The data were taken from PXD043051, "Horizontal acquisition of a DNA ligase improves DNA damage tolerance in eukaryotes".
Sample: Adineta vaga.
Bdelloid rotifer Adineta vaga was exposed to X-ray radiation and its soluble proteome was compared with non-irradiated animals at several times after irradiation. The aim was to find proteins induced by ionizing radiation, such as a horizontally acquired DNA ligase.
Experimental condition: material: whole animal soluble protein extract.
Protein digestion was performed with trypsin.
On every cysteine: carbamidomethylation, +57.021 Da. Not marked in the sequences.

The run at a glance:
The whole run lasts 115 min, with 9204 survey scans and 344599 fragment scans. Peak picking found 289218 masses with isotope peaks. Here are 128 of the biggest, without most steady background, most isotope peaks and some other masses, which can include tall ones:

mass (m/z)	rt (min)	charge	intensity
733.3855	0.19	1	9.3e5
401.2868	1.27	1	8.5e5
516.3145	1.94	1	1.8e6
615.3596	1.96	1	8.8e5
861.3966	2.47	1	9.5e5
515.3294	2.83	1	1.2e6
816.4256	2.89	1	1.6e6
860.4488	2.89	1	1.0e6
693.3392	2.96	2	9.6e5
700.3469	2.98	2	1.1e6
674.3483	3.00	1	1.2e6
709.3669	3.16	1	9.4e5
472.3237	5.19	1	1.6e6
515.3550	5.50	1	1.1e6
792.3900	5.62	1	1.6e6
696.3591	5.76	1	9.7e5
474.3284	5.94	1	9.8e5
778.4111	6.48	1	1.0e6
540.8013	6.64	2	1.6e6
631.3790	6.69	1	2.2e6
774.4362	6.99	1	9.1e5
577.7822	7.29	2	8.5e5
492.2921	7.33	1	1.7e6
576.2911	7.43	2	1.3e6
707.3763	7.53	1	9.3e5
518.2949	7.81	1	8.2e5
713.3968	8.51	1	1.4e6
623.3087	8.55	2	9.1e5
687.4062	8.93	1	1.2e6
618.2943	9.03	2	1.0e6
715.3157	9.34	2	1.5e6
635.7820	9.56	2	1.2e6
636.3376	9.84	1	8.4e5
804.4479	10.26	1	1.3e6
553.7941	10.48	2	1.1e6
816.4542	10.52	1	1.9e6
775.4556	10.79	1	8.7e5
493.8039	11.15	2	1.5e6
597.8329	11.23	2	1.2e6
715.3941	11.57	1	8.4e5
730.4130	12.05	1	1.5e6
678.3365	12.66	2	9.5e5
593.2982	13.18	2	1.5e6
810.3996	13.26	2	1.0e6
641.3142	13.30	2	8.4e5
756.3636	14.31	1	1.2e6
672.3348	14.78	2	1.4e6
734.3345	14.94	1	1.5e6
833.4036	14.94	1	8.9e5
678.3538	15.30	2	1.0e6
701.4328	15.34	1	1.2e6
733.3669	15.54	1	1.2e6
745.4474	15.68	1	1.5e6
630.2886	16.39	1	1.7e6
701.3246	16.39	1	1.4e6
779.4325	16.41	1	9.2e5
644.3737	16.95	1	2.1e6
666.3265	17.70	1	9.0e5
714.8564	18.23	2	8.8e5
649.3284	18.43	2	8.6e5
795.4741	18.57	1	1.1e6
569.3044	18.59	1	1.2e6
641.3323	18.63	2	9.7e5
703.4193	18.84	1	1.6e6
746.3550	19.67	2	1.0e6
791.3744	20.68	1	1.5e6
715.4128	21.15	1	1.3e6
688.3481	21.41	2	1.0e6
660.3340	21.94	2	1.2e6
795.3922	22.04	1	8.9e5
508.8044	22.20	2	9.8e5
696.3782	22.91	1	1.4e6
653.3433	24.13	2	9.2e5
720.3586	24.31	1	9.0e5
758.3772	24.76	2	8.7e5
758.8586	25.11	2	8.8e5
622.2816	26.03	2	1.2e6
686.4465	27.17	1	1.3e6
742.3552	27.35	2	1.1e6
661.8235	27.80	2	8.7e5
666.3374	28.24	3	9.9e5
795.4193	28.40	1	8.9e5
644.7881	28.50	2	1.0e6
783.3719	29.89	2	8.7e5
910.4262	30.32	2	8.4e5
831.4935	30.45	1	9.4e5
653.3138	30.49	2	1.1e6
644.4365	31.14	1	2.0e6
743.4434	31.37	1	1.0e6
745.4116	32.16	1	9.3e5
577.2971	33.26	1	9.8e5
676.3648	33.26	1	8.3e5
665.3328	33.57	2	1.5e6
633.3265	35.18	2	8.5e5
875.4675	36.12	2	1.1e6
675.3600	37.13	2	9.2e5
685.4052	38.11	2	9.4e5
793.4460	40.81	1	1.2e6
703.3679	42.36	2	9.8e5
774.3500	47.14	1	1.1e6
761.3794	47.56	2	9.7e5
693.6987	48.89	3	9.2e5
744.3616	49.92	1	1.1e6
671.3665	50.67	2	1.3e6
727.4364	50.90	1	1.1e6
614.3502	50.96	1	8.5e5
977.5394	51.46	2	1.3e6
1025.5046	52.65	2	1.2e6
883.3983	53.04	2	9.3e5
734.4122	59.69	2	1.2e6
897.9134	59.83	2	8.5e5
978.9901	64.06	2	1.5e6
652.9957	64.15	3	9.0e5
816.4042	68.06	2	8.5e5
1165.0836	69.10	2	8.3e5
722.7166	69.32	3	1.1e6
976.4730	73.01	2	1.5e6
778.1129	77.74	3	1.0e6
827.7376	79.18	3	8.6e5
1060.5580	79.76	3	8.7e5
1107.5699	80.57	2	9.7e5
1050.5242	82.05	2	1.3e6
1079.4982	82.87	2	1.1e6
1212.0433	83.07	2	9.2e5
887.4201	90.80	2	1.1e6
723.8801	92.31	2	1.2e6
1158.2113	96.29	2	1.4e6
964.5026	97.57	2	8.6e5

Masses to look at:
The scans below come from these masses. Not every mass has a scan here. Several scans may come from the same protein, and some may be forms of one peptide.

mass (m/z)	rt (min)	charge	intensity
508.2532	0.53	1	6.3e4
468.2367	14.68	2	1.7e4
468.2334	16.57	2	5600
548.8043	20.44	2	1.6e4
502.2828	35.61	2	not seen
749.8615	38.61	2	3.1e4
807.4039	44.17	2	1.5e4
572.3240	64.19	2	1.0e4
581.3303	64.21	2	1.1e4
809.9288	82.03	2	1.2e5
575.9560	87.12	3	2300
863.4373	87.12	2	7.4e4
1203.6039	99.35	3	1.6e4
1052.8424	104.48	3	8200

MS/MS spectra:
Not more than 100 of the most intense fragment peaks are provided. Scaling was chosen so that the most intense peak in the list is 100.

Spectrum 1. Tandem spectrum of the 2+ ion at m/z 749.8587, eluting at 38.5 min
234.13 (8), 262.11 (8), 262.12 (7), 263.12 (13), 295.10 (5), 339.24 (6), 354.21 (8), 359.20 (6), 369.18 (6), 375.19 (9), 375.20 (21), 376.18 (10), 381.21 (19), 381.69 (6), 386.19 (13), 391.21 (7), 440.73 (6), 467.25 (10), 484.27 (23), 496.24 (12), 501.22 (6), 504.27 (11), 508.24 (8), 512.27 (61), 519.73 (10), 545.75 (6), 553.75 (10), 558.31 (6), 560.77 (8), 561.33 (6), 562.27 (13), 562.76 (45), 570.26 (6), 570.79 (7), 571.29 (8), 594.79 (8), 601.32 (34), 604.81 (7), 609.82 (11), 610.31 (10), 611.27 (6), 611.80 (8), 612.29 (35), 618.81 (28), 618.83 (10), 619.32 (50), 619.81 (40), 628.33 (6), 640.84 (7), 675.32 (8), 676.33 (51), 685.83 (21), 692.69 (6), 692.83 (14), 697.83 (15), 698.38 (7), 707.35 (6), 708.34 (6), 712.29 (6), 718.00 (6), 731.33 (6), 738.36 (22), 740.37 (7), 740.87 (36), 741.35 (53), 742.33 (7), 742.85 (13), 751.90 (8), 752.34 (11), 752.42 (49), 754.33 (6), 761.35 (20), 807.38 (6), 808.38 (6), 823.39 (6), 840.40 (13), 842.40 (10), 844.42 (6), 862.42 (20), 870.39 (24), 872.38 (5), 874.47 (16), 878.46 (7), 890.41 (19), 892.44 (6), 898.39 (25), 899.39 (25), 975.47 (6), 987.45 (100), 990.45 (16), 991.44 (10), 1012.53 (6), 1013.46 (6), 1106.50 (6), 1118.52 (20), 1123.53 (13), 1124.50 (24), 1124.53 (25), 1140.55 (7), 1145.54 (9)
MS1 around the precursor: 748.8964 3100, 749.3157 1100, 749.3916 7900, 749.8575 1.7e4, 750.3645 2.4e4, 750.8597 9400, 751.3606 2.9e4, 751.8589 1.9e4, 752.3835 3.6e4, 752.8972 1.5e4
Top hit: NFIHPECPRLES
Posterior probability: 0.99
Protein: a variant or close relative of Uncharacterized protein (EDS130_LOCUS2178, A0A813N1N0, Adineta ricciae)
Ions assigned: 504.27 y_4 | 601.32 y_5 | 761.35 y_6 | 890.41 y_7 | 987.45 y_8 | 1124.53 y_9 | 562.76 y_9 2+ | 692.83 y_11 2+ | 262.12 b_2 | 375.20 b_3 | 512.27 b_4 | 738.36 b_6 | 898.39 b_7 | 872.38 y_7-H2O | 1106.50 y_9-H2O | 553.75 y_9-H2O 2+ | 610.31 y_10-H2O 2+ | 234.13 a_2 | 870.39 a_7 | 740.87 precursor-H2O 2+ | 741.35 precursor-NH3 2+ | 899.39 b_7 isotope

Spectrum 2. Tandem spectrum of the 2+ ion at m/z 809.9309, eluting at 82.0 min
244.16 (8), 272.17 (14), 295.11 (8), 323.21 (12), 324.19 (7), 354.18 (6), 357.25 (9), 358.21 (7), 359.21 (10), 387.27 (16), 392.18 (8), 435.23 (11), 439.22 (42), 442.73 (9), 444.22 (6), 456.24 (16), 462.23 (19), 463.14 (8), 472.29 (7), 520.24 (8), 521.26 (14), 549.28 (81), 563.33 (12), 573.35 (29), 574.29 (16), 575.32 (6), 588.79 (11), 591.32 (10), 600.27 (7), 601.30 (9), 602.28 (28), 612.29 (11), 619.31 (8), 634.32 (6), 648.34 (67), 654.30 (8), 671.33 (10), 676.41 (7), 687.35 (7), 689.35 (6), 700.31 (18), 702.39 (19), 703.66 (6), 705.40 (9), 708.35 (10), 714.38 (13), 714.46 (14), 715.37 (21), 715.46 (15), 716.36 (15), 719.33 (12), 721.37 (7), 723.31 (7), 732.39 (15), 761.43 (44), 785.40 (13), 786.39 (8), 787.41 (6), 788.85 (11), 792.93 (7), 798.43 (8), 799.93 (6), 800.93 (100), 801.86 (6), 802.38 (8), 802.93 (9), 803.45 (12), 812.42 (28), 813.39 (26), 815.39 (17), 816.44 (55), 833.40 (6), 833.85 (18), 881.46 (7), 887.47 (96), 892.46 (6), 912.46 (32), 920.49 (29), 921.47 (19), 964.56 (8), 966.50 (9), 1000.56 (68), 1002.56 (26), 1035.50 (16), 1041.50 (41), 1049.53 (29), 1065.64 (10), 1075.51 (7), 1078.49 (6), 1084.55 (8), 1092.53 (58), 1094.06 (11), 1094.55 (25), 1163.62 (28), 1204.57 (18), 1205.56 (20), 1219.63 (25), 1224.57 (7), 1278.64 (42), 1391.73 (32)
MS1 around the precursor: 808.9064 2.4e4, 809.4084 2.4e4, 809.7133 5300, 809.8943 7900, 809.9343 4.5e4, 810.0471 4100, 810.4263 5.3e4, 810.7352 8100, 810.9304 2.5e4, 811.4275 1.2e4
Top hit: QVIDYLANEWVIR
Posterior probability: 0.99
Protein: Uncharacterized protein (EDS130_LOCUS2178, A0A813N1N0, Adineta ricciae)
Ions assigned: 387.27 y_3 | 573.35 y_4 | 702.39 y_5 | 816.44 y_6 | 887.47 y_7 | 1000.56 y_8 | 1163.62 y_9 | 1278.64 y_10 | 1391.73 y_11 | 456.24 b_4 | 619.31 b_5 | 732.39 b_6 | 798.43 y_6-H2O | 435.23 y_7-H2O 2+ | 323.21 b_3-H2O | 324.19 b_3-NH3 | 439.22 b_4-NH3 | 601.30 b_5-H2O | 602.28 b_5-NH3 | 714.38 b_6-H2O | 715.37 b_6-NH3 | 786.39 b_7-NH3 | 591.32 a_5 | 800.93 precursor-H2O 2+ | 392.18 internal IDY | 462.23 internal YLAN

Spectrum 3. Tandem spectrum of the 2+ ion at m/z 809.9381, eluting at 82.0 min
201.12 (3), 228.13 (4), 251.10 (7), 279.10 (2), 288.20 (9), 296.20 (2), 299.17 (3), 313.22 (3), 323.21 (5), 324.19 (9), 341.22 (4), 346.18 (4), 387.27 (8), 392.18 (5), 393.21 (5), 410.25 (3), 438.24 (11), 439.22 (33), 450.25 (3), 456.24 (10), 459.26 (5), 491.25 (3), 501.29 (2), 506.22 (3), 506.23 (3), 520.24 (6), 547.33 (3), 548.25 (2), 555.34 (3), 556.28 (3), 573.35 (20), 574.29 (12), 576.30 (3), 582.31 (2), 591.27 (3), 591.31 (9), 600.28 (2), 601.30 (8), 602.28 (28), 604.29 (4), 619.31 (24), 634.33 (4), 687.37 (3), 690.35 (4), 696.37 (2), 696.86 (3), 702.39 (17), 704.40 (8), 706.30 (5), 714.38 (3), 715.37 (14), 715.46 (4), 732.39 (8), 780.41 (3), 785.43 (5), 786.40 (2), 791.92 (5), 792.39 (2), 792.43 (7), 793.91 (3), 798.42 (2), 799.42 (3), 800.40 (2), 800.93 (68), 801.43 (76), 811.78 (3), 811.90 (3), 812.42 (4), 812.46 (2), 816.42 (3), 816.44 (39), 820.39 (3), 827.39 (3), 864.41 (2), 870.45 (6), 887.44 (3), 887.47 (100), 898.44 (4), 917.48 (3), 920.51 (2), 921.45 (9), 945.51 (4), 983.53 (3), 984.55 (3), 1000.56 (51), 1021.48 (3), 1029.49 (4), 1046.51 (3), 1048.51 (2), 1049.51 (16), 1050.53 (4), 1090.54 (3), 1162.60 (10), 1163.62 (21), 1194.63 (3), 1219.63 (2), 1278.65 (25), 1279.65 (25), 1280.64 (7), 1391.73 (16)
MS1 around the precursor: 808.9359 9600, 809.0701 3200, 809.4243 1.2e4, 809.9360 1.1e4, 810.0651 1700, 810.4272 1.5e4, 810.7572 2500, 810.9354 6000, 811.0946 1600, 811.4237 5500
The same precursor as scan 2 and at about the same time. The peaks in common include scan 2's y_4, y_5, y_6, y_7, y_8, y_9, y_10 and y_11.
Top hit: QVIDYLANEWVIR
Posterior probability: 0.99
Protein: Uncharacterized protein (EDS130_LOCUS2178, A0A813N1N0, Adineta ricciae)
Ions assigned: 288.20 y_2 | 387.27 y_3 | 573.35 y_4 | 702.39 y_5 | 816.44 y_6 | 887.47 y_7 | 1000.56 y_8 | 1163.62 y_9 | 582.31 y_9 2+ | 1278.65 y_10 | 1391.73 y_11 | 696.37 y_11 2+ | 228.13 b_2 | 341.22 b_3 | 456.24 b_4 | 619.31 b_5 | 732.39 b_6 | 917.48 b_8 | 1046.51 b_9 | 555.34 y_4-H2O | 798.42 y_6-H2O | 870.45 y_7-NH3 | 983.53 y_8-NH3 | 687.37 y_11-H2O 2+ | 323.21 b_3-H2O | 324.19 b_3-NH3 | 438.24 b_4-H2O | 439.22 b_4-NH3 | 601.30 b_5-H2O | 602.28 b_5-NH3 | 714.38 b_6-H2O | 715.37 b_6-NH3 | 785.43 b_7-H2O | 786.40 b_7-NH3 | 1029.49 b_9-NH3 | 313.22 a_3 | 591.31 a_5 | 704.40 a_6 | 800.93 precursor-H2O 2+ | 801.43 precursor-NH3 2+ | 251.10 internal DY-CO | 279.10 internal DY | 299.17 internal LAN | 392.18 internal IDY | 491.25 internal VIDY | 1279.65 y_10 isotope

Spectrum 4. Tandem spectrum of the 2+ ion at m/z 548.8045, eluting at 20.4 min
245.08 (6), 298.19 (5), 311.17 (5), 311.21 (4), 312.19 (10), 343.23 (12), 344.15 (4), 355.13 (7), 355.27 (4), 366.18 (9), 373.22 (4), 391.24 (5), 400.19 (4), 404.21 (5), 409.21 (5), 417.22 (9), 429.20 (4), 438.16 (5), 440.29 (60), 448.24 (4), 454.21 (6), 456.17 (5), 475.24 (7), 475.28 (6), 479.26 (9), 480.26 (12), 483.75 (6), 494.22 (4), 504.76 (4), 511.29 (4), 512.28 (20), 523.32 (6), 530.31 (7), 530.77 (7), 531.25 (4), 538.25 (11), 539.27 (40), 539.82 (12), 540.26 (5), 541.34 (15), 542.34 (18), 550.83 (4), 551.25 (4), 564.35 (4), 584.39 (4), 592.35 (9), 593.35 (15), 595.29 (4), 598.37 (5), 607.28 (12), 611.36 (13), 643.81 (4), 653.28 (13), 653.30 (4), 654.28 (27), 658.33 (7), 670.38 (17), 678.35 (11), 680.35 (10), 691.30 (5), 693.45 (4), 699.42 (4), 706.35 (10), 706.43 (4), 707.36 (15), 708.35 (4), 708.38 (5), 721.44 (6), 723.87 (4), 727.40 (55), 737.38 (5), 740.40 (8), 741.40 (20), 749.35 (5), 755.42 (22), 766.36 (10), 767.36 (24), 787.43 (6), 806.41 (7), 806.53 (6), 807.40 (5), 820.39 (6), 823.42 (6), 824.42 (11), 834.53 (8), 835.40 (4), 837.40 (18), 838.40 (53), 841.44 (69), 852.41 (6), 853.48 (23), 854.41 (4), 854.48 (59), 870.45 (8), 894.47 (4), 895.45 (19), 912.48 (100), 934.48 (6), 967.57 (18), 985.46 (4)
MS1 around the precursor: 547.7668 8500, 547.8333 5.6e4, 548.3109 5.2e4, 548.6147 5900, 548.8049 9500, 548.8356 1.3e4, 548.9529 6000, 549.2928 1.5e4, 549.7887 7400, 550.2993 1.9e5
Top hit: ALANGETPPVK
Posterior probability: 0.99
Protein: Uncharacterized protein (EDS130_LOCUS2178, A0A813N1N0, Adineta ricciae)
Ions assigned: 343.23 y_3 | 440.29 y_4 | 541.34 y_5 | 670.38 y_6 | 727.40 y_7 | 841.44 y_8 | 912.48 y_9 | 523.32 y_5-H2O | 823.42 y_8-H2O | 824.42 y_8-NH3 | 894.47 y_9-H2O | 895.45 y_9-NH3

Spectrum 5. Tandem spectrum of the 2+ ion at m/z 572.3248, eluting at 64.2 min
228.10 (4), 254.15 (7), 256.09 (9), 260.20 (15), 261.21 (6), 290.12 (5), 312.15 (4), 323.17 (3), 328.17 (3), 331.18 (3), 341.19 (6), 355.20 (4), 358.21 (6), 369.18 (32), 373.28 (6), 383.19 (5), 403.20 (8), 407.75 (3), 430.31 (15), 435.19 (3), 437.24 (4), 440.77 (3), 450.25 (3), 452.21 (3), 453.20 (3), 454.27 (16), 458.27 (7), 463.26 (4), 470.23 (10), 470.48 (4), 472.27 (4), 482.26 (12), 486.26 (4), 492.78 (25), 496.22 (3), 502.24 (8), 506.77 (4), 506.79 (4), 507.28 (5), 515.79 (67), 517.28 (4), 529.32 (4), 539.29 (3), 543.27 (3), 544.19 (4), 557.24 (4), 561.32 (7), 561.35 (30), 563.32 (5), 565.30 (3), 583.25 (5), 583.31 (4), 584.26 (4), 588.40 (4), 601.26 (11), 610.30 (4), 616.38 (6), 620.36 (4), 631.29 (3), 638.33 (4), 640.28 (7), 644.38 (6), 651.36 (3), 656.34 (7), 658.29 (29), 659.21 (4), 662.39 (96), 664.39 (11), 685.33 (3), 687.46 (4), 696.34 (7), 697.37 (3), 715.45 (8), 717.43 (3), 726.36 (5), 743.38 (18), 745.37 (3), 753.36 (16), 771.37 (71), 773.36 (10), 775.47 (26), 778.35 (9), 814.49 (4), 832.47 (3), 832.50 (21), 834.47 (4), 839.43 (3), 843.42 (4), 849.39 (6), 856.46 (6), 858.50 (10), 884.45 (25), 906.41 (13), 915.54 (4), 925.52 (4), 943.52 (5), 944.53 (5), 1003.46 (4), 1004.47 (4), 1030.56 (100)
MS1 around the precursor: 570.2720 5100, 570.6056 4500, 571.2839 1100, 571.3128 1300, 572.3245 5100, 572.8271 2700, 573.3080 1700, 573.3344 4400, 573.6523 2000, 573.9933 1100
Top hit: IDT[-18.0106]GLTMGLIK
Posterior probability: 0.55
Next best: IDT[-18.0106]GLTMGLLK (prob. 0.25); ID[-18.0106]TGLTMGLIK (prob. 0.10)
Protein: Uncharacterized protein (EDS130_LOCUS2178, A0A813N1N0, Adineta ricciae)
Ions assigned, assuming the first: 260.20 y_2 | 373.28 y_3 | 430.31 y_4 | 561.35 y_5 | 662.39 y_6 | 775.47 y_7 | 832.50 y_8 | 915.54 y_9 | 458.27 y_9 2+ | 1030.56 y_10 | 515.79 y_10 2+ | 312.15 b_3 | 369.18 b_4 | 482.26 b_5 | 583.31 b_6 | 771.37 b_8 | 884.45 b_9 | 644.38 y_6-H2O | 814.49 y_8-H2O | 407.75 y_8-H2O 2+ | 506.79 y_10-H2O 2+ | 507.28 y_10-NH3 2+ | 565.30 b_6-H2O | 696.34 b_7-H2O | 753.36 b_8-H2O | 341.19 a_4 | 454.27 a_5 | 743.38 a_8 | 856.46 a_9 | 563.32 precursor-H2O 2+ | 254.15 internal T[-18.0106]GL | 256.09 internal DT[-18.0106]G | 290.12 internal TMG | 355.20 internal T[-18.0106]GLT | 403.20 internal GLTM

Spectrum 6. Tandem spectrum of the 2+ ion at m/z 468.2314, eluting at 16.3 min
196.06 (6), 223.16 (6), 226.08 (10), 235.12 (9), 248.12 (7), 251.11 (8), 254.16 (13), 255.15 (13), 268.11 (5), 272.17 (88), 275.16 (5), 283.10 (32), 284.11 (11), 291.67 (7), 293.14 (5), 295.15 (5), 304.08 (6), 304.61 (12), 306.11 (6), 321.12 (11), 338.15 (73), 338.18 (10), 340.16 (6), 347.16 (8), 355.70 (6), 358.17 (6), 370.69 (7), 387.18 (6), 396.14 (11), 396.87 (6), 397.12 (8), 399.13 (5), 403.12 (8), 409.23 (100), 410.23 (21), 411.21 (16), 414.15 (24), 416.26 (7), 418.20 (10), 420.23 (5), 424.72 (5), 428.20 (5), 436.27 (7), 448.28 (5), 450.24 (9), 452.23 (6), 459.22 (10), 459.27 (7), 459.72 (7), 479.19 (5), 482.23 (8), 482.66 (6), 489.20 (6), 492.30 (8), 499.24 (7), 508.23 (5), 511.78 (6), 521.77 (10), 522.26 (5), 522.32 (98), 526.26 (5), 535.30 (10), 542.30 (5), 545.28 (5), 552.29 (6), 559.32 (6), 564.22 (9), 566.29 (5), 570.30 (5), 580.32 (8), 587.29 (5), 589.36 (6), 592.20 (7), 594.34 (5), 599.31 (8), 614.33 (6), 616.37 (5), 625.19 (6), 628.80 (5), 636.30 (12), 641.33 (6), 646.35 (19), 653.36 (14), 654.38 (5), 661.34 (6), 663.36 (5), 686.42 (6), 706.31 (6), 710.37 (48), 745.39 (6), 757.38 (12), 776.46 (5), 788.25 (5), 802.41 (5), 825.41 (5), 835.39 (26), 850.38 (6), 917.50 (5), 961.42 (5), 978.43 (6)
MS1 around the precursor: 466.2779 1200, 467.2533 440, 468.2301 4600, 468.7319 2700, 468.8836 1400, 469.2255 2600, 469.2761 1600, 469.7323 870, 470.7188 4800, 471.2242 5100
Top hit: [-17.0265]-QNGMIHPR
Posterior probability: 0.99
Protein: a variant or close relative of Uncharacterized protein (EDS130_LOCUS2178, A0A813N1N0, Adineta ricciae)
Ions assigned: 272.17 y_2 | 409.23 y_3 | 522.32 y_4 | 653.36 y_5 | 710.37 y_6 | 355.70 y_6 2+ | 226.08 b_2 | 283.10 b_3 | 414.15 b_4 | 255.15 y_2-NH3 | 396.14 b_4-H2O | 397.12 b_4-NH3 | 459.22 precursor-H2O 2+ | 459.72 precursor-NH3 2+

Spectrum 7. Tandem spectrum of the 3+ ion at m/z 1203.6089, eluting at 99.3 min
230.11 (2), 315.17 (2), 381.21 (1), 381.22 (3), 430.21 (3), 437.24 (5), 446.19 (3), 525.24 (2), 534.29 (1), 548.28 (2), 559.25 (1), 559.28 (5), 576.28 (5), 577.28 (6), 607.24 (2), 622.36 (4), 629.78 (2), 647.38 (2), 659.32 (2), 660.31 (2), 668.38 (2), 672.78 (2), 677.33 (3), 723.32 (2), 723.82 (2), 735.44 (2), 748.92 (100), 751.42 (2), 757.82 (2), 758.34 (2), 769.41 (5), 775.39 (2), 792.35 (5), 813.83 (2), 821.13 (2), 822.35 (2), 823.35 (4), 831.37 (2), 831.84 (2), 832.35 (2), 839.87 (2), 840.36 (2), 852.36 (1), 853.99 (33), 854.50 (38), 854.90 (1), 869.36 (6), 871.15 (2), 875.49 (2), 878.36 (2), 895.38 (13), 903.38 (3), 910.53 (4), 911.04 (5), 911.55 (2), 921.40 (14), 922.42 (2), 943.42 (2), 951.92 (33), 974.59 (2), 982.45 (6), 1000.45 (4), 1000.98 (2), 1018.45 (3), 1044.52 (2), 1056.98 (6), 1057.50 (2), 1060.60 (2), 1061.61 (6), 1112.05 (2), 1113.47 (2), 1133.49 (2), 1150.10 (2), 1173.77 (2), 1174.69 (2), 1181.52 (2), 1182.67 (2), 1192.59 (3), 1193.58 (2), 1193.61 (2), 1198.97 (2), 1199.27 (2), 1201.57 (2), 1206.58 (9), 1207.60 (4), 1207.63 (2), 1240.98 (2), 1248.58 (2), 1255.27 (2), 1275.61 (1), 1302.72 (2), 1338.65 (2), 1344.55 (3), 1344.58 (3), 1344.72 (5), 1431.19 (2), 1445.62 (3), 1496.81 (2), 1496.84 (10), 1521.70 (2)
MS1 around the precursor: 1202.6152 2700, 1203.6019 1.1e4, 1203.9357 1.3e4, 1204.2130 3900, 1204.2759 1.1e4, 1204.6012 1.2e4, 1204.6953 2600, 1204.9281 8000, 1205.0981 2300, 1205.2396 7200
Top hit: ATAANFTDEPYYTSEQIPIPPELPDILLQFSK
Posterior probability: 0.99
Protein: Uncharacterized protein (EDS130_LOCUS2178, A0A813N1N0, Adineta ricciae)
Ions assigned: 381.22 y_3 | 622.36 y_5 | 735.44 y_6 | 1060.60 y_9 | 1302.72 y_11 | 1496.84 y_13 | 748.92 y_13 2+ | 853.99 y_15 2+ | 910.53 y_16 2+ | 1344.72 y_23 2+ | 315.17 b_4 | 576.28 b_6 | 677.33 b_7 | 792.35 b_8 | 921.40 b_9 | 1018.45 b_10 | 1181.52 b_11 | 1344.58 b_12 | 1445.62 b_13 | 559.25 b_6-NH3 | 659.32 b_7-H2O | 660.31 b_7-NH3 | 903.38 b_9-H2O | 1000.45 b_10-H2O | 548.28 a_6 | 437.24 internal IPPE | 446.19 internal TSEQ | 525.24 internal PYYT | 647.38 internal PIPPEL | 854.50 y_15 2+ isotope | 911.04 y_16 2+ isotope

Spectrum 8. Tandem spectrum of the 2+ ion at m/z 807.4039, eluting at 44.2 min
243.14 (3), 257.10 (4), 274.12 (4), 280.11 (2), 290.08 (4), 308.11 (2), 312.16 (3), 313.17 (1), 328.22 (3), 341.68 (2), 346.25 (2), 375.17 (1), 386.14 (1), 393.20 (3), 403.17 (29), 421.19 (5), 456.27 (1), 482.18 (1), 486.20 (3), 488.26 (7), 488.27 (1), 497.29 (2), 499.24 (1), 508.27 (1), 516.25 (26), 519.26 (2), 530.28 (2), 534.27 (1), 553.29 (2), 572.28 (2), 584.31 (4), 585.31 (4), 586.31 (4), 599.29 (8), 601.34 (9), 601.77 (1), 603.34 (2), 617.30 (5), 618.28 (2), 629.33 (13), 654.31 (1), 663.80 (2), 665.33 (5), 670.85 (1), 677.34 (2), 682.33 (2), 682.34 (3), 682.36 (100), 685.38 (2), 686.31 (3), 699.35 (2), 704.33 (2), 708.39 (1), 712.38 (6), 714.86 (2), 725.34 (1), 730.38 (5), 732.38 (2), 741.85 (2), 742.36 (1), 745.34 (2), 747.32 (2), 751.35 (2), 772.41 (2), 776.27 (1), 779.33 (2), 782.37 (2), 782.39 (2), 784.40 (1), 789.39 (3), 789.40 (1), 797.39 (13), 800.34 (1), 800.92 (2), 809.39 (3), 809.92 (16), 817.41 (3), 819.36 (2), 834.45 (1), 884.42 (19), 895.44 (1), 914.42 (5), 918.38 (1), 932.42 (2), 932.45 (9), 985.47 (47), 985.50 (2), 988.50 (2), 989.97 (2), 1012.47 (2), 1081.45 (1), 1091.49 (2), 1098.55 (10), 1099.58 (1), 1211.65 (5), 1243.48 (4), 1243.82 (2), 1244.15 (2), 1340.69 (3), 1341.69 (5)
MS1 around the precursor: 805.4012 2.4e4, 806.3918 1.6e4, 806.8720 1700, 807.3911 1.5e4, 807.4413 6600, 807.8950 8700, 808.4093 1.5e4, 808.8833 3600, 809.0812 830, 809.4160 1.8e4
Top hit: ICELLTSDPPGANAR
Posterior probability: 0.99
Protein: Uncharacterized protein (EDS130_LOCUS2178, A0A813N1N0, Adineta ricciae)
Ions assigned: 488.26 y_5 | 585.31 y_6 | 682.36 y_7 | 341.68 y_7 2+ | 797.39 y_8 | 884.42 y_9 | 985.47 y_10 | 1098.55 y_11 | 1211.65 y_12 | 1340.69 y_13 | 670.85 y_13 2+ | 274.12 b_2 | 403.17 b_3 | 516.25 b_4 | 629.33 b_5 | 730.38 b_6 | 817.41 b_7 | 932.45 b_8 | 665.33 y_7-NH3 | 741.85 y_14-H2O 2+ | 712.38 b_6-H2O | 914.42 b_8-H2O | 375.17 a_3 | 601.34 a_5 | 290.08 internal CE | 328.22 internal LLT | 1341.69 y_13 isotope

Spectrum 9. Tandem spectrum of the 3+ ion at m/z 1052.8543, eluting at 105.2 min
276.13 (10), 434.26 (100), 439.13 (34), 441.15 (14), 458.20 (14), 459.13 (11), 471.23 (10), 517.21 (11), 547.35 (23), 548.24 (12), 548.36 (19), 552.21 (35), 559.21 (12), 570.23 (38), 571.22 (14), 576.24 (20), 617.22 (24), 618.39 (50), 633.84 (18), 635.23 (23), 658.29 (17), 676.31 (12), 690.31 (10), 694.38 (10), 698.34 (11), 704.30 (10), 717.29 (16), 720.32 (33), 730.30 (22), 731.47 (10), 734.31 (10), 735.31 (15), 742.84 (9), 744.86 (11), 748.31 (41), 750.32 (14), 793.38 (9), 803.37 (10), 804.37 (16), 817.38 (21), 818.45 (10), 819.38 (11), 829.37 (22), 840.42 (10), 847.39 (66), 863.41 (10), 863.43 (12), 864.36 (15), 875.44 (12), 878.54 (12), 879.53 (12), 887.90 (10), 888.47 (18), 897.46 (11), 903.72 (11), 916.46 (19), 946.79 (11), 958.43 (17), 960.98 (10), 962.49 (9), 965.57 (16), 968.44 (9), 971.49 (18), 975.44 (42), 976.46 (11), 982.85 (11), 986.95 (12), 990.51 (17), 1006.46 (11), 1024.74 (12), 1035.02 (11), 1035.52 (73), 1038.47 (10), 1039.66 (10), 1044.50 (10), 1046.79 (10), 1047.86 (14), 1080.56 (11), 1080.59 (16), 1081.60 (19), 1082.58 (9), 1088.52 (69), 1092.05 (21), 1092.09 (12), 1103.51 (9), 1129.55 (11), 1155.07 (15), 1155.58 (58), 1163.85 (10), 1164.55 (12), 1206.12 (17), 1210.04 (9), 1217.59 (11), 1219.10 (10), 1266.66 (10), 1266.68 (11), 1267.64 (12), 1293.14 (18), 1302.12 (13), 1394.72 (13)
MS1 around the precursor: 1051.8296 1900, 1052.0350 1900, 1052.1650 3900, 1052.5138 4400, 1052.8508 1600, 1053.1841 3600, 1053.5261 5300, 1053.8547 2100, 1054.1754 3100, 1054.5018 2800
Top hit: EQFDDIVQIGAFNGEVQWDSFLAITVSK
Posterior probability: 0.99
Protein: Uncharacterized protein (EDS130_LOCUS2178, A0A813N1N0, Adineta ricciae)
Ions assigned: 434.26 y_4 | 547.35 y_5 | 618.39 y_6 | 731.47 y_7 | 878.54 y_8 | 965.57 y_9 | 1080.59 y_10 | 1266.68 y_11 | 633.84 y_11 2+ | 1394.72 y_12 | 897.46 y_16 2+ | 1035.02 y_19 2+ | 1155.58 y_21 2+ | 635.23 b_5 | 748.31 b_6 | 847.39 b_7 | 975.44 b_8 | 1088.52 b_9 | 962.49 y_17-NH3 2+ | 617.22 b_5-H2O | 730.30 b_6-H2O | 829.37 b_7-H2O | 958.43 b_8-NH3 | 720.32 a_6 | 276.13 internal GAF | 517.21 internal QWDS | 1081.60 y_10 isotope

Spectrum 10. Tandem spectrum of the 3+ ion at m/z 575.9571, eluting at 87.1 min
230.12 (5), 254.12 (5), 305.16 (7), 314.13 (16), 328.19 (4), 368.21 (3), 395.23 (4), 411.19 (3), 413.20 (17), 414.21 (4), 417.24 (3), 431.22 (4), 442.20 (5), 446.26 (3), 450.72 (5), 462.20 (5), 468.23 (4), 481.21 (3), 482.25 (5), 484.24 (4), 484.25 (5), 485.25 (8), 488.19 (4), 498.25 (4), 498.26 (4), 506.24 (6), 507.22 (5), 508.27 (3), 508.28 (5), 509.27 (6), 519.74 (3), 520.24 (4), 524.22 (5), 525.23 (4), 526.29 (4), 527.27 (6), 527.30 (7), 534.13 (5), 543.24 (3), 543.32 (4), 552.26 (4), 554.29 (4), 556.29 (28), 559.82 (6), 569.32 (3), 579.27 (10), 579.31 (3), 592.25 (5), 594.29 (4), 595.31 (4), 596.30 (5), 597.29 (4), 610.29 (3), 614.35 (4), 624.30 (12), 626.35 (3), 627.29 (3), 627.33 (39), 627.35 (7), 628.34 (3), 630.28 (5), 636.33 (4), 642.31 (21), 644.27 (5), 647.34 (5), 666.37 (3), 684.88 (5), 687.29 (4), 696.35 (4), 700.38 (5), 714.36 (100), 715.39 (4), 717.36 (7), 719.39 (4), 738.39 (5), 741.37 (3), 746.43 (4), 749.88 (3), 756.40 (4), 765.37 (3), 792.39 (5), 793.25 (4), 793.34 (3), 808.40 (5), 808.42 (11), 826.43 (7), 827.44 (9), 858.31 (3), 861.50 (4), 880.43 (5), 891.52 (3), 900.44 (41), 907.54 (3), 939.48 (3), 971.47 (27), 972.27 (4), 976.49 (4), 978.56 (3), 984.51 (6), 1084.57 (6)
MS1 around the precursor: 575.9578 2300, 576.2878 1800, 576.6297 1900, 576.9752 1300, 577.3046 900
Top hit: TQPTDVLAWSAAYFR
Posterior probability: 0.99
Protein: Uncharacterized protein (EDS130_LOCUS2178, A0A813N1N0, Adineta ricciae)
Ions assigned: 485.25 y_3 | 556.29 y_4 | 627.33 y_5 | 714.36 y_6 | 900.44 y_7 | 450.72 y_7 2+ | 971.47 y_8 | 1084.57 y_9 | 230.12 b_2 | 543.24 b_5 | 642.31 b_6 | 826.43 b_8 | 305.16 y_2-NH3 | 468.23 y_3-NH3 | 696.35 y_6-H2O | 411.19 b_4-NH3 | 525.23 b_5-H2O | 624.30 b_6-H2O | 808.42 b_8-H2O | 314.13 internal PTD | 328.19 internal DVL | 413.20 internal PTDV | 442.20 internal QPTD | 526.29 internal PTDVL

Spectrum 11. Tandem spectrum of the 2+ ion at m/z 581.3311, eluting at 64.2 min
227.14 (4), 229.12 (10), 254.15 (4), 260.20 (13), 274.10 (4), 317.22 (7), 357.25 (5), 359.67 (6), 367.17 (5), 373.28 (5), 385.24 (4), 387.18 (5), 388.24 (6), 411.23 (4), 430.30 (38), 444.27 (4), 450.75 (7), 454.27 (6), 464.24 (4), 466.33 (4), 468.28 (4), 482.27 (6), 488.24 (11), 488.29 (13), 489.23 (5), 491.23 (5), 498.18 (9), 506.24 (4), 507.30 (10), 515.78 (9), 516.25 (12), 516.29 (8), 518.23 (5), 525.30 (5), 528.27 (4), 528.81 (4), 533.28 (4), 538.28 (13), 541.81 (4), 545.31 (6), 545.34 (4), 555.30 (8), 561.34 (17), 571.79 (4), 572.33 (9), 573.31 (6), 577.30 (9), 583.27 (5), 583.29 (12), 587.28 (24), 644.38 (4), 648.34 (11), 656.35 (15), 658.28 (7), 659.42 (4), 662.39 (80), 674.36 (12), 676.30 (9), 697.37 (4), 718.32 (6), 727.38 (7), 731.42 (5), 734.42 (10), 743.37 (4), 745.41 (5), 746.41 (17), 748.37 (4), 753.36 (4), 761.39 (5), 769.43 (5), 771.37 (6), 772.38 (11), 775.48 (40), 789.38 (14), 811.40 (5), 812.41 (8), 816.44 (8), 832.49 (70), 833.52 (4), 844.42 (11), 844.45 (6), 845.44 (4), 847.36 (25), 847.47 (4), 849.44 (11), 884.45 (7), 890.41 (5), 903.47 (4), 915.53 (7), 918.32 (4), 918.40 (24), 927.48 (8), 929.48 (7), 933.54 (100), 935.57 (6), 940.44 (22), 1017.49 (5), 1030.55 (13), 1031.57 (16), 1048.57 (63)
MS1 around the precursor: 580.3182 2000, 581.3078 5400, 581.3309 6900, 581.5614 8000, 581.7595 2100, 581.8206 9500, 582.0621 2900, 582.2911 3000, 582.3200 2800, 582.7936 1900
Top hit: IDTGLTMGLIK
Posterior probability: 0.50
Next best: IDTGLTMGLLK (prob. 0.50)
These differ only by I and L, which have the same mass.
Protein: Uncharacterized protein (EDS130_LOCUS2178, A0A813N1N0, Adineta ricciae)
Ions assigned, assuming the first: 260.20 y_2 | 373.28 y_3 | 430.30 y_4 | 561.34 y_5 | 662.39 y_6 | 775.48 y_7 | 388.24 y_7 2+ | 832.49 y_8 | 933.54 y_9 | 1048.57 y_10 | 229.12 b_2 | 387.18 b_4 | 789.38 b_8 | 644.38 y_6-H2O | 915.53 y_9-H2O | 1030.55 y_10-H2O | 515.78 y_10-H2O 2+ | 482.27 b_5-H2O | 771.37 b_8-H2O | 884.45 b_9-H2O | 761.39 a_8 | 572.33 precursor-H2O 2+ | 1031.57 y_10-H2O isotope

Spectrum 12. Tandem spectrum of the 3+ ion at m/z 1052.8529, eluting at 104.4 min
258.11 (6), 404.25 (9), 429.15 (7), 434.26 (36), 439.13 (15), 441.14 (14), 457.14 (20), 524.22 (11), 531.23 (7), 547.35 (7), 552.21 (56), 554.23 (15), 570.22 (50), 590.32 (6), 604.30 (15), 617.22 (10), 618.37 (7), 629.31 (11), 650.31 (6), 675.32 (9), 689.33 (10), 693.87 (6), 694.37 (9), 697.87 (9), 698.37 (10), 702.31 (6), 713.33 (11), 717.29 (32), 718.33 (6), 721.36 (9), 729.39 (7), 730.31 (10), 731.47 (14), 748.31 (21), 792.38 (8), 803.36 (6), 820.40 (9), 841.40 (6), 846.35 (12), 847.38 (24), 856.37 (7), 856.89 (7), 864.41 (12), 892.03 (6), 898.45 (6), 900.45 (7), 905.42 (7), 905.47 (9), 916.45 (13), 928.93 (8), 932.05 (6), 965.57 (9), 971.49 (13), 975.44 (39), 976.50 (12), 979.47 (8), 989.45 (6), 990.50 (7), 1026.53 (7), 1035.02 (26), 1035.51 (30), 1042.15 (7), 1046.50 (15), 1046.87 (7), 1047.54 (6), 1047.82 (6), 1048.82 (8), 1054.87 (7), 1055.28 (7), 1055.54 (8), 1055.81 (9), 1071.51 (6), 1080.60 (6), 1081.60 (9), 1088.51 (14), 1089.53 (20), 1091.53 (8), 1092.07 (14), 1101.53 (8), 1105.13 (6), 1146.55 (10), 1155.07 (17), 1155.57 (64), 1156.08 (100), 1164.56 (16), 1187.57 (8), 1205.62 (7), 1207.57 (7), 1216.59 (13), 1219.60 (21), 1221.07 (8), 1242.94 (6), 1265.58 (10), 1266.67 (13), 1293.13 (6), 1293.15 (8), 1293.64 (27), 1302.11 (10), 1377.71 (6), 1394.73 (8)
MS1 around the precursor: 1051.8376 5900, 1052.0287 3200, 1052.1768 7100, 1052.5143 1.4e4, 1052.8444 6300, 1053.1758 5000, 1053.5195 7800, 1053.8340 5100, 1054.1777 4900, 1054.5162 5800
Same precursor as scan 9. Recurring here: scan 9's y_5, y_7, y_9, y_10, y_11, y_12, y_19 2+ and y_21 2+.
Top hit: EQFDDIVQIGAFNGEVQWDSFLAITVSK
Posterior probability: 0.99
Protein: Uncharacterized protein (EDS130_LOCUS2178, A0A813N1N0, Adineta ricciae)
Ions assigned: 434.26 y_4 | 547.35 y_5 | 618.37 y_6 | 731.47 y_7 | 965.57 y_9 | 1080.60 y_10 | 1266.67 y_11 | 1394.73 y_12 | 697.87 y_12 2+ | 1035.02 y_19 2+ | 1155.57 y_21 2+ | 258.11 b_2 | 748.31 b_6 | 847.38 b_7 | 975.44 b_8 | 1088.51 b_9 | 1216.59 b_11 | 1377.71 y_12-NH3 | 1026.53 y_19-NH3 2+ | 617.22 b_5-H2O | 730.31 b_6-H2O | 1071.51 b_9-NH3 | 698.37 y_12 2+ isotope | 1156.08 y_21 2+ isotope

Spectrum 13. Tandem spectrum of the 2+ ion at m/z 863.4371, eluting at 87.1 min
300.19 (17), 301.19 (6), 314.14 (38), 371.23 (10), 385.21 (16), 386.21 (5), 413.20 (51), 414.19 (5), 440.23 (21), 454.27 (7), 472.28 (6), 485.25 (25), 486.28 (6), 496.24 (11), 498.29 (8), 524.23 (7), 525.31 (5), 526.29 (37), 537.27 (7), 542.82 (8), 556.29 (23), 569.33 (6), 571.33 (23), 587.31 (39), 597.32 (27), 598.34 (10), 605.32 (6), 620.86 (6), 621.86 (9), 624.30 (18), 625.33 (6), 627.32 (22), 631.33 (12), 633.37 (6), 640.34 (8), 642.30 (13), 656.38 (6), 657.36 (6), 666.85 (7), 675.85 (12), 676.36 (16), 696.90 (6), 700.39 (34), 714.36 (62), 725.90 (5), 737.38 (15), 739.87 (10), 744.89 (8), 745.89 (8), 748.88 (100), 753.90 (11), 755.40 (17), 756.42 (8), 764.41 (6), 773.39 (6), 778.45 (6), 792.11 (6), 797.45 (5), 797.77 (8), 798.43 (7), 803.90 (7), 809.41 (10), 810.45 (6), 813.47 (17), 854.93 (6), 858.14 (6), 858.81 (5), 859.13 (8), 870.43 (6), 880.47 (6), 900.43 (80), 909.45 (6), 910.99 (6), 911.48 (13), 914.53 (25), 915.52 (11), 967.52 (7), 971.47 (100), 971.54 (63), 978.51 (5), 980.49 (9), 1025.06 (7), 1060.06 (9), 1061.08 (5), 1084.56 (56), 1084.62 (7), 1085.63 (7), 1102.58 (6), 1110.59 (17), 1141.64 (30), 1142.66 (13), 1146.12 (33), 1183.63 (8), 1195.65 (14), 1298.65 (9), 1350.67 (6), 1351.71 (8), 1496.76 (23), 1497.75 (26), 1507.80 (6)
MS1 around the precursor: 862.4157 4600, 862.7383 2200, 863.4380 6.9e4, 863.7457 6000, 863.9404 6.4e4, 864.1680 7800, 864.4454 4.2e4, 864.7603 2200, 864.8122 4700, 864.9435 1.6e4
The same neutral mass as scan 10, at another charge and at about the same time. The peaks in common include that scan's b_6, y_3, y_4, y_5, y_6, y_7, y_8 and y_9.
Top hit: TQPTDVLAWSAAYFR
Posterior probability: 0.99
Protein: Uncharacterized protein (EDS130_LOCUS2178, A0A813N1N0, Adineta ricciae)
Ions assigned: 485.25 y_3 | 556.29 y_4 | 627.32 y_5 | 714.36 y_6 | 900.43 y_7 | 971.47 y_8 | 1084.56 y_9 | 1183.63 y_10 | 1298.65 y_11 | 1496.76 y_13 | 748.88 y_13 2+ | 642.30 b_6 | 739.87 y_13-H2O 2+ | 803.90 y_14-H2O 2+ | 624.30 b_6-H2O | 737.38 b_7-H2O | 854.93 precursor-NH3 2+ | 314.14 internal PTD | 413.20 internal PTDV | 526.29 internal PTDVL | 597.32 internal PTDVLA

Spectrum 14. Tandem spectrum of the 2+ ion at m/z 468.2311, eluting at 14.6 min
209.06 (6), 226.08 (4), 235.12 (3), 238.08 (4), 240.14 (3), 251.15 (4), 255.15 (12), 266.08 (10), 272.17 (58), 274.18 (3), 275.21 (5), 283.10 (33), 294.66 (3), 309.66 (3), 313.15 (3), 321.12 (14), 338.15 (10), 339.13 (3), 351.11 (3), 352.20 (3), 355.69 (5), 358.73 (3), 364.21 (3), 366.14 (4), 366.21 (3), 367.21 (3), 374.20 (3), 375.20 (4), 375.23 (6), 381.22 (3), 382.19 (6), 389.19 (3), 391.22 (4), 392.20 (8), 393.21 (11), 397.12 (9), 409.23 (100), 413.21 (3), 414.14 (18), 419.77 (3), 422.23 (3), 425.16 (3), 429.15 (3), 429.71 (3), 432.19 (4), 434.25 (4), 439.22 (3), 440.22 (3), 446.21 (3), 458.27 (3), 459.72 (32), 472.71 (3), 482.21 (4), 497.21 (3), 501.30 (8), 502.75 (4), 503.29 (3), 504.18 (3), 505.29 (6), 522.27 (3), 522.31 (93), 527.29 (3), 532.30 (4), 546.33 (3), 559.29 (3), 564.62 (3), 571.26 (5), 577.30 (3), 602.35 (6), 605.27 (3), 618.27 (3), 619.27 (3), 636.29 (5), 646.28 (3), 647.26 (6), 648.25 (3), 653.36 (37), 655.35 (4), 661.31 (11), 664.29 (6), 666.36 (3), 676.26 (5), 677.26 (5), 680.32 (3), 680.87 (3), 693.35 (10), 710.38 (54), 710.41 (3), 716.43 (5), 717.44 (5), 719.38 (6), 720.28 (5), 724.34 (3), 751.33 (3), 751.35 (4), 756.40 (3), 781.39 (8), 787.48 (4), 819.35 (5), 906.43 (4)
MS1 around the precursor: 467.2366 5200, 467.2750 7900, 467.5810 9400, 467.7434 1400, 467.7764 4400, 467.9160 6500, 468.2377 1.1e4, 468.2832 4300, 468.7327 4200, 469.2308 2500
The same precursor as scan 6, but 2 min earlier. Recurring here: that scan's b_3, b_4, y_2, y_3, y_4, y_5, y_6 and y_6 2+.
Top hit: [-17.0265]-QNGMIHPR
Posterior probability: 0.99
Protein: a variant or close relative of Uncharacterized protein (EDS130_LOCUS2178, A0A813N1N0, Adineta ricciae)
Ions assigned: 272.17 y_2 | 409.23 y_3 | 522.31 y_4 | 653.36 y_5 | 710.38 y_6 | 355.69 y_6 2+ | 226.08 b_2 | 283.10 b_3 | 414.14 b_4 | 664.29 b_6 | 255.15 y_2-NH3 | 391.22 y_3-H2O | 392.20 y_3-NH3 | 505.29 y_4-NH3 | 693.35 y_6-NH3 | 209.06 b_2-NH3 | 266.08 b_3-NH3 | 397.12 b_4-NH3 | 646.28 b_6-H2O | 647.26 b_6-NH3 | 459.72 precursor-NH3 2+ | 235.12 internal HP | 251.15 internal IH | 382.19 internal MIH | 439.22 internal GMIH

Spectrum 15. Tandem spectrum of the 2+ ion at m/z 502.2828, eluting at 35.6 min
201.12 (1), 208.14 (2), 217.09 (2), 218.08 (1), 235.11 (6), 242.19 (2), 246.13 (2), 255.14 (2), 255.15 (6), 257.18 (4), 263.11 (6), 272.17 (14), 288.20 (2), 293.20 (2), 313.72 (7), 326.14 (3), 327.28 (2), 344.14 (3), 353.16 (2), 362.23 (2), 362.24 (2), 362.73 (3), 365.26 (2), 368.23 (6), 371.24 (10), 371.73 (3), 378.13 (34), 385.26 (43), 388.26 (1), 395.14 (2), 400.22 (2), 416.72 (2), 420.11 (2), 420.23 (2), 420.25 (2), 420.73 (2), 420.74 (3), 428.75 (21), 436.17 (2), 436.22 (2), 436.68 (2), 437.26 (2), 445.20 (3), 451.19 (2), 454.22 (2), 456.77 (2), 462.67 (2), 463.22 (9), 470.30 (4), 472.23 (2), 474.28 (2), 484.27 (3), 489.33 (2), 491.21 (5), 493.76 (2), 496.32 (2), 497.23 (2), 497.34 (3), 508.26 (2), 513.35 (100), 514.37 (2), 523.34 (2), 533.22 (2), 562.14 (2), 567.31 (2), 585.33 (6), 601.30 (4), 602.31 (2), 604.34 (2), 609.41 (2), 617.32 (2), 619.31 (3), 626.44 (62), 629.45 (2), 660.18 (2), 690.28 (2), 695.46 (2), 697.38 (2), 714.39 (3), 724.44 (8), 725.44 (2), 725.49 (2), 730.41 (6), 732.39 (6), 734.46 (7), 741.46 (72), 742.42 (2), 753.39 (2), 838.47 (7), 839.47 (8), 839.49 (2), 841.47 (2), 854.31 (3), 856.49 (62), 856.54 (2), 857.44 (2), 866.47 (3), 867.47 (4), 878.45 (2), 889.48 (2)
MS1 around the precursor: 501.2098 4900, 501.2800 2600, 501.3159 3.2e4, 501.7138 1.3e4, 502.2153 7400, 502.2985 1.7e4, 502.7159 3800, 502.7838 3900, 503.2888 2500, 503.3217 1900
Top hit: FDDIKIPR
Posterior probability: 0.99
Protein: Uncharacterized protein (EDS130_LOCUS2178, A0A813N1N0, Adineta ricciae)
Ions assigned: 272.17 y_2 | 385.26 y_3 | 513.35 y_4 | 257.18 y_4 2+ | 626.44 y_5 | 313.72 y_5 2+ | 741.46 y_6 | 371.24 y_6 2+ | 856.49 y_7 | 428.75 y_7 2+ | 263.11 b_2 | 378.13 b_3 | 491.21 b_4 | 619.31 b_5 | 732.39 b_6 | 255.15 y_2-NH3 | 368.23 y_3-NH3 | 496.32 y_4-NH3 | 609.41 y_5-NH3 | 724.44 y_6-NH3 | 362.23 y_6-H2O 2+ | 838.47 y_7-H2O | 839.47 y_7-NH3 | 420.23 y_7-NH3 2+ | 601.30 b_5-H2O | 714.39 b_6-H2O | 235.11 a_2 | 463.22 a_4 | 493.76 precursor-NH3 2+ | 242.19 internal IK | 344.14 internal DDI | 470.30 internal DIKI | 420.73 y_7-NH3 2+ isotope

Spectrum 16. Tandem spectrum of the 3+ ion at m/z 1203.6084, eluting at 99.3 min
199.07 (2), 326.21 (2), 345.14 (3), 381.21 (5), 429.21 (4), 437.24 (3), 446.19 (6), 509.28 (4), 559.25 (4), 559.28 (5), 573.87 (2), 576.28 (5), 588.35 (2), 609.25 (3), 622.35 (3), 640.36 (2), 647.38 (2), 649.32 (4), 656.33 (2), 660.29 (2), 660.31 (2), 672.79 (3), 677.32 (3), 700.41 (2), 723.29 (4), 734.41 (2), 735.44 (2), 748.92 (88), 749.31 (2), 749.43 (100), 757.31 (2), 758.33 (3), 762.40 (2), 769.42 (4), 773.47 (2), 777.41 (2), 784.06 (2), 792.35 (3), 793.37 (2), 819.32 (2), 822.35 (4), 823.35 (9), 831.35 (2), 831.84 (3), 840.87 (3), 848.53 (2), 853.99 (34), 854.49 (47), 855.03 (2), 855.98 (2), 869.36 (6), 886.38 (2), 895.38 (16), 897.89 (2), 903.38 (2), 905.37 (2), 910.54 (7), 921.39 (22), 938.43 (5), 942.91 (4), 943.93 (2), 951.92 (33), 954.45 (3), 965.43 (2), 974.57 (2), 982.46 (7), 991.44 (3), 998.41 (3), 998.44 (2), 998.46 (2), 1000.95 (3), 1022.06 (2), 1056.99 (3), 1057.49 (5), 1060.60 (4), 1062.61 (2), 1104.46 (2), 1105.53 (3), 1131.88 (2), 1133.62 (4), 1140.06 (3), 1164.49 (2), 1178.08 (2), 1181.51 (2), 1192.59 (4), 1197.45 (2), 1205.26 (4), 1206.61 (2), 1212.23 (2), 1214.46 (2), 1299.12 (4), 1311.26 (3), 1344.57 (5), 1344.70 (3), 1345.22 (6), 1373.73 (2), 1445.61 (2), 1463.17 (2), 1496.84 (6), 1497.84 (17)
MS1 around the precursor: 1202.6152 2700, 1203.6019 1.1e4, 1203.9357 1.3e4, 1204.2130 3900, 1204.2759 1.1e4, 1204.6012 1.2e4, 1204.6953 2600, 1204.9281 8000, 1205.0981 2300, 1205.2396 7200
Same precursor as scan 7 and at about the same time. Shared peaks include that scan's y_5, y_6, y_9, y_13, y_13 2+, y_15 2+, y_16 2+ and y_23 2+.
Top hit: ATAANFTDEPYYTSEQIPIPPELPDILLQFSK
Posterior probability: 0.99
Protein: Uncharacterized protein (EDS130_LOCUS2178, A0A813N1N0, Adineta ricciae)
Ions assigned: 381.21 y_3 | 509.28 y_4 | 622.35 y_5 | 735.44 y_6 | 848.53 y_7 | 1060.60 y_9 | 700.41 y_12 2+ | 1496.84 y_13 | 748.92 y_13 2+ | 853.99 y_15 2+ | 910.54 y_16 2+ | 974.57 y_17 2+ | 1344.70 y_23 2+ | 429.21 b_5 | 576.28 b_6 | 677.32 b_7 | 792.35 b_8 | 921.39 b_9 | 1181.51 b_11 | 1344.57 b_12 | 1445.61 b_13 | 559.25 b_6-NH3 | 660.31 b_7-NH3 | 903.38 b_9-H2O | 1164.49 b_11-NH3 | 345.14 internal SEQ | 437.24 internal IPPE | 446.19 internal TSEQ | 649.32 internal PPELPD | 749.43 y_13 2+ isotope | 854.49 y_15 2+ isotope

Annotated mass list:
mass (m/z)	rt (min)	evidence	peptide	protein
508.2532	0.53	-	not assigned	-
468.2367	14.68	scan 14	[-17.0265]-QNGMIHPR	a variant or close relative of Uncharacterized protein (A0A813N1N0)
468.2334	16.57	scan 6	[-17.0265]-QNGMIHPR	a variant or close relative of Uncharacterized protein (A0A813N1N0)
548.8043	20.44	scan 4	ALANGETPPVK	Uncharacterized protein (A0A813N1N0)
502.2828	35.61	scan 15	FDDIKIPR	Uncharacterized protein (A0A813N1N0)
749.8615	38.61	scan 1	NFIHPECPRLES	a variant or close relative of Uncharacterized protein (A0A813N1N0)
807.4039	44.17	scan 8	ICELLTSDPPGANAR	Uncharacterized protein (A0A813N1N0)
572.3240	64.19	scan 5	IDT[-18.0106]GLTMGLIK (site uncertain)	Uncharacterized protein (A0A813N1N0)
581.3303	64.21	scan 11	IDTGLTMGLIK (I or L uncertain)	Uncharacterized protein (A0A813N1N0)
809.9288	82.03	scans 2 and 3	QVIDYLANEWVIR	Uncharacterized protein (A0A813N1N0)
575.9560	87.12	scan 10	TQPTDVLAWSAAYFR	Uncharacterized protein (A0A813N1N0)
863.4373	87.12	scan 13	TQPTDVLAWSAAYFR	Uncharacterized protein (A0A813N1N0)
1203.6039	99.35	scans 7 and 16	ATAANFTDEPYYTSEQIPIPPELPDILLQFSK	Uncharacterized protein (A0A813N1N0)
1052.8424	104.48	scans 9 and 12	EQFDDIVQIGAFNGEVQWDSFLAITVSK	Uncharacterized protein (A0A813N1N0)

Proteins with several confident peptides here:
- Scans 1, 2, 3, 4, 5, 6, 7, 8, 9, 10, 11, 12, 13, 14, 15 and 16: 10 peptides of Uncharacterized protein (EDS130_LOCUS2178, A0A813N1N0, Adineta ricciae) or of its close relatives.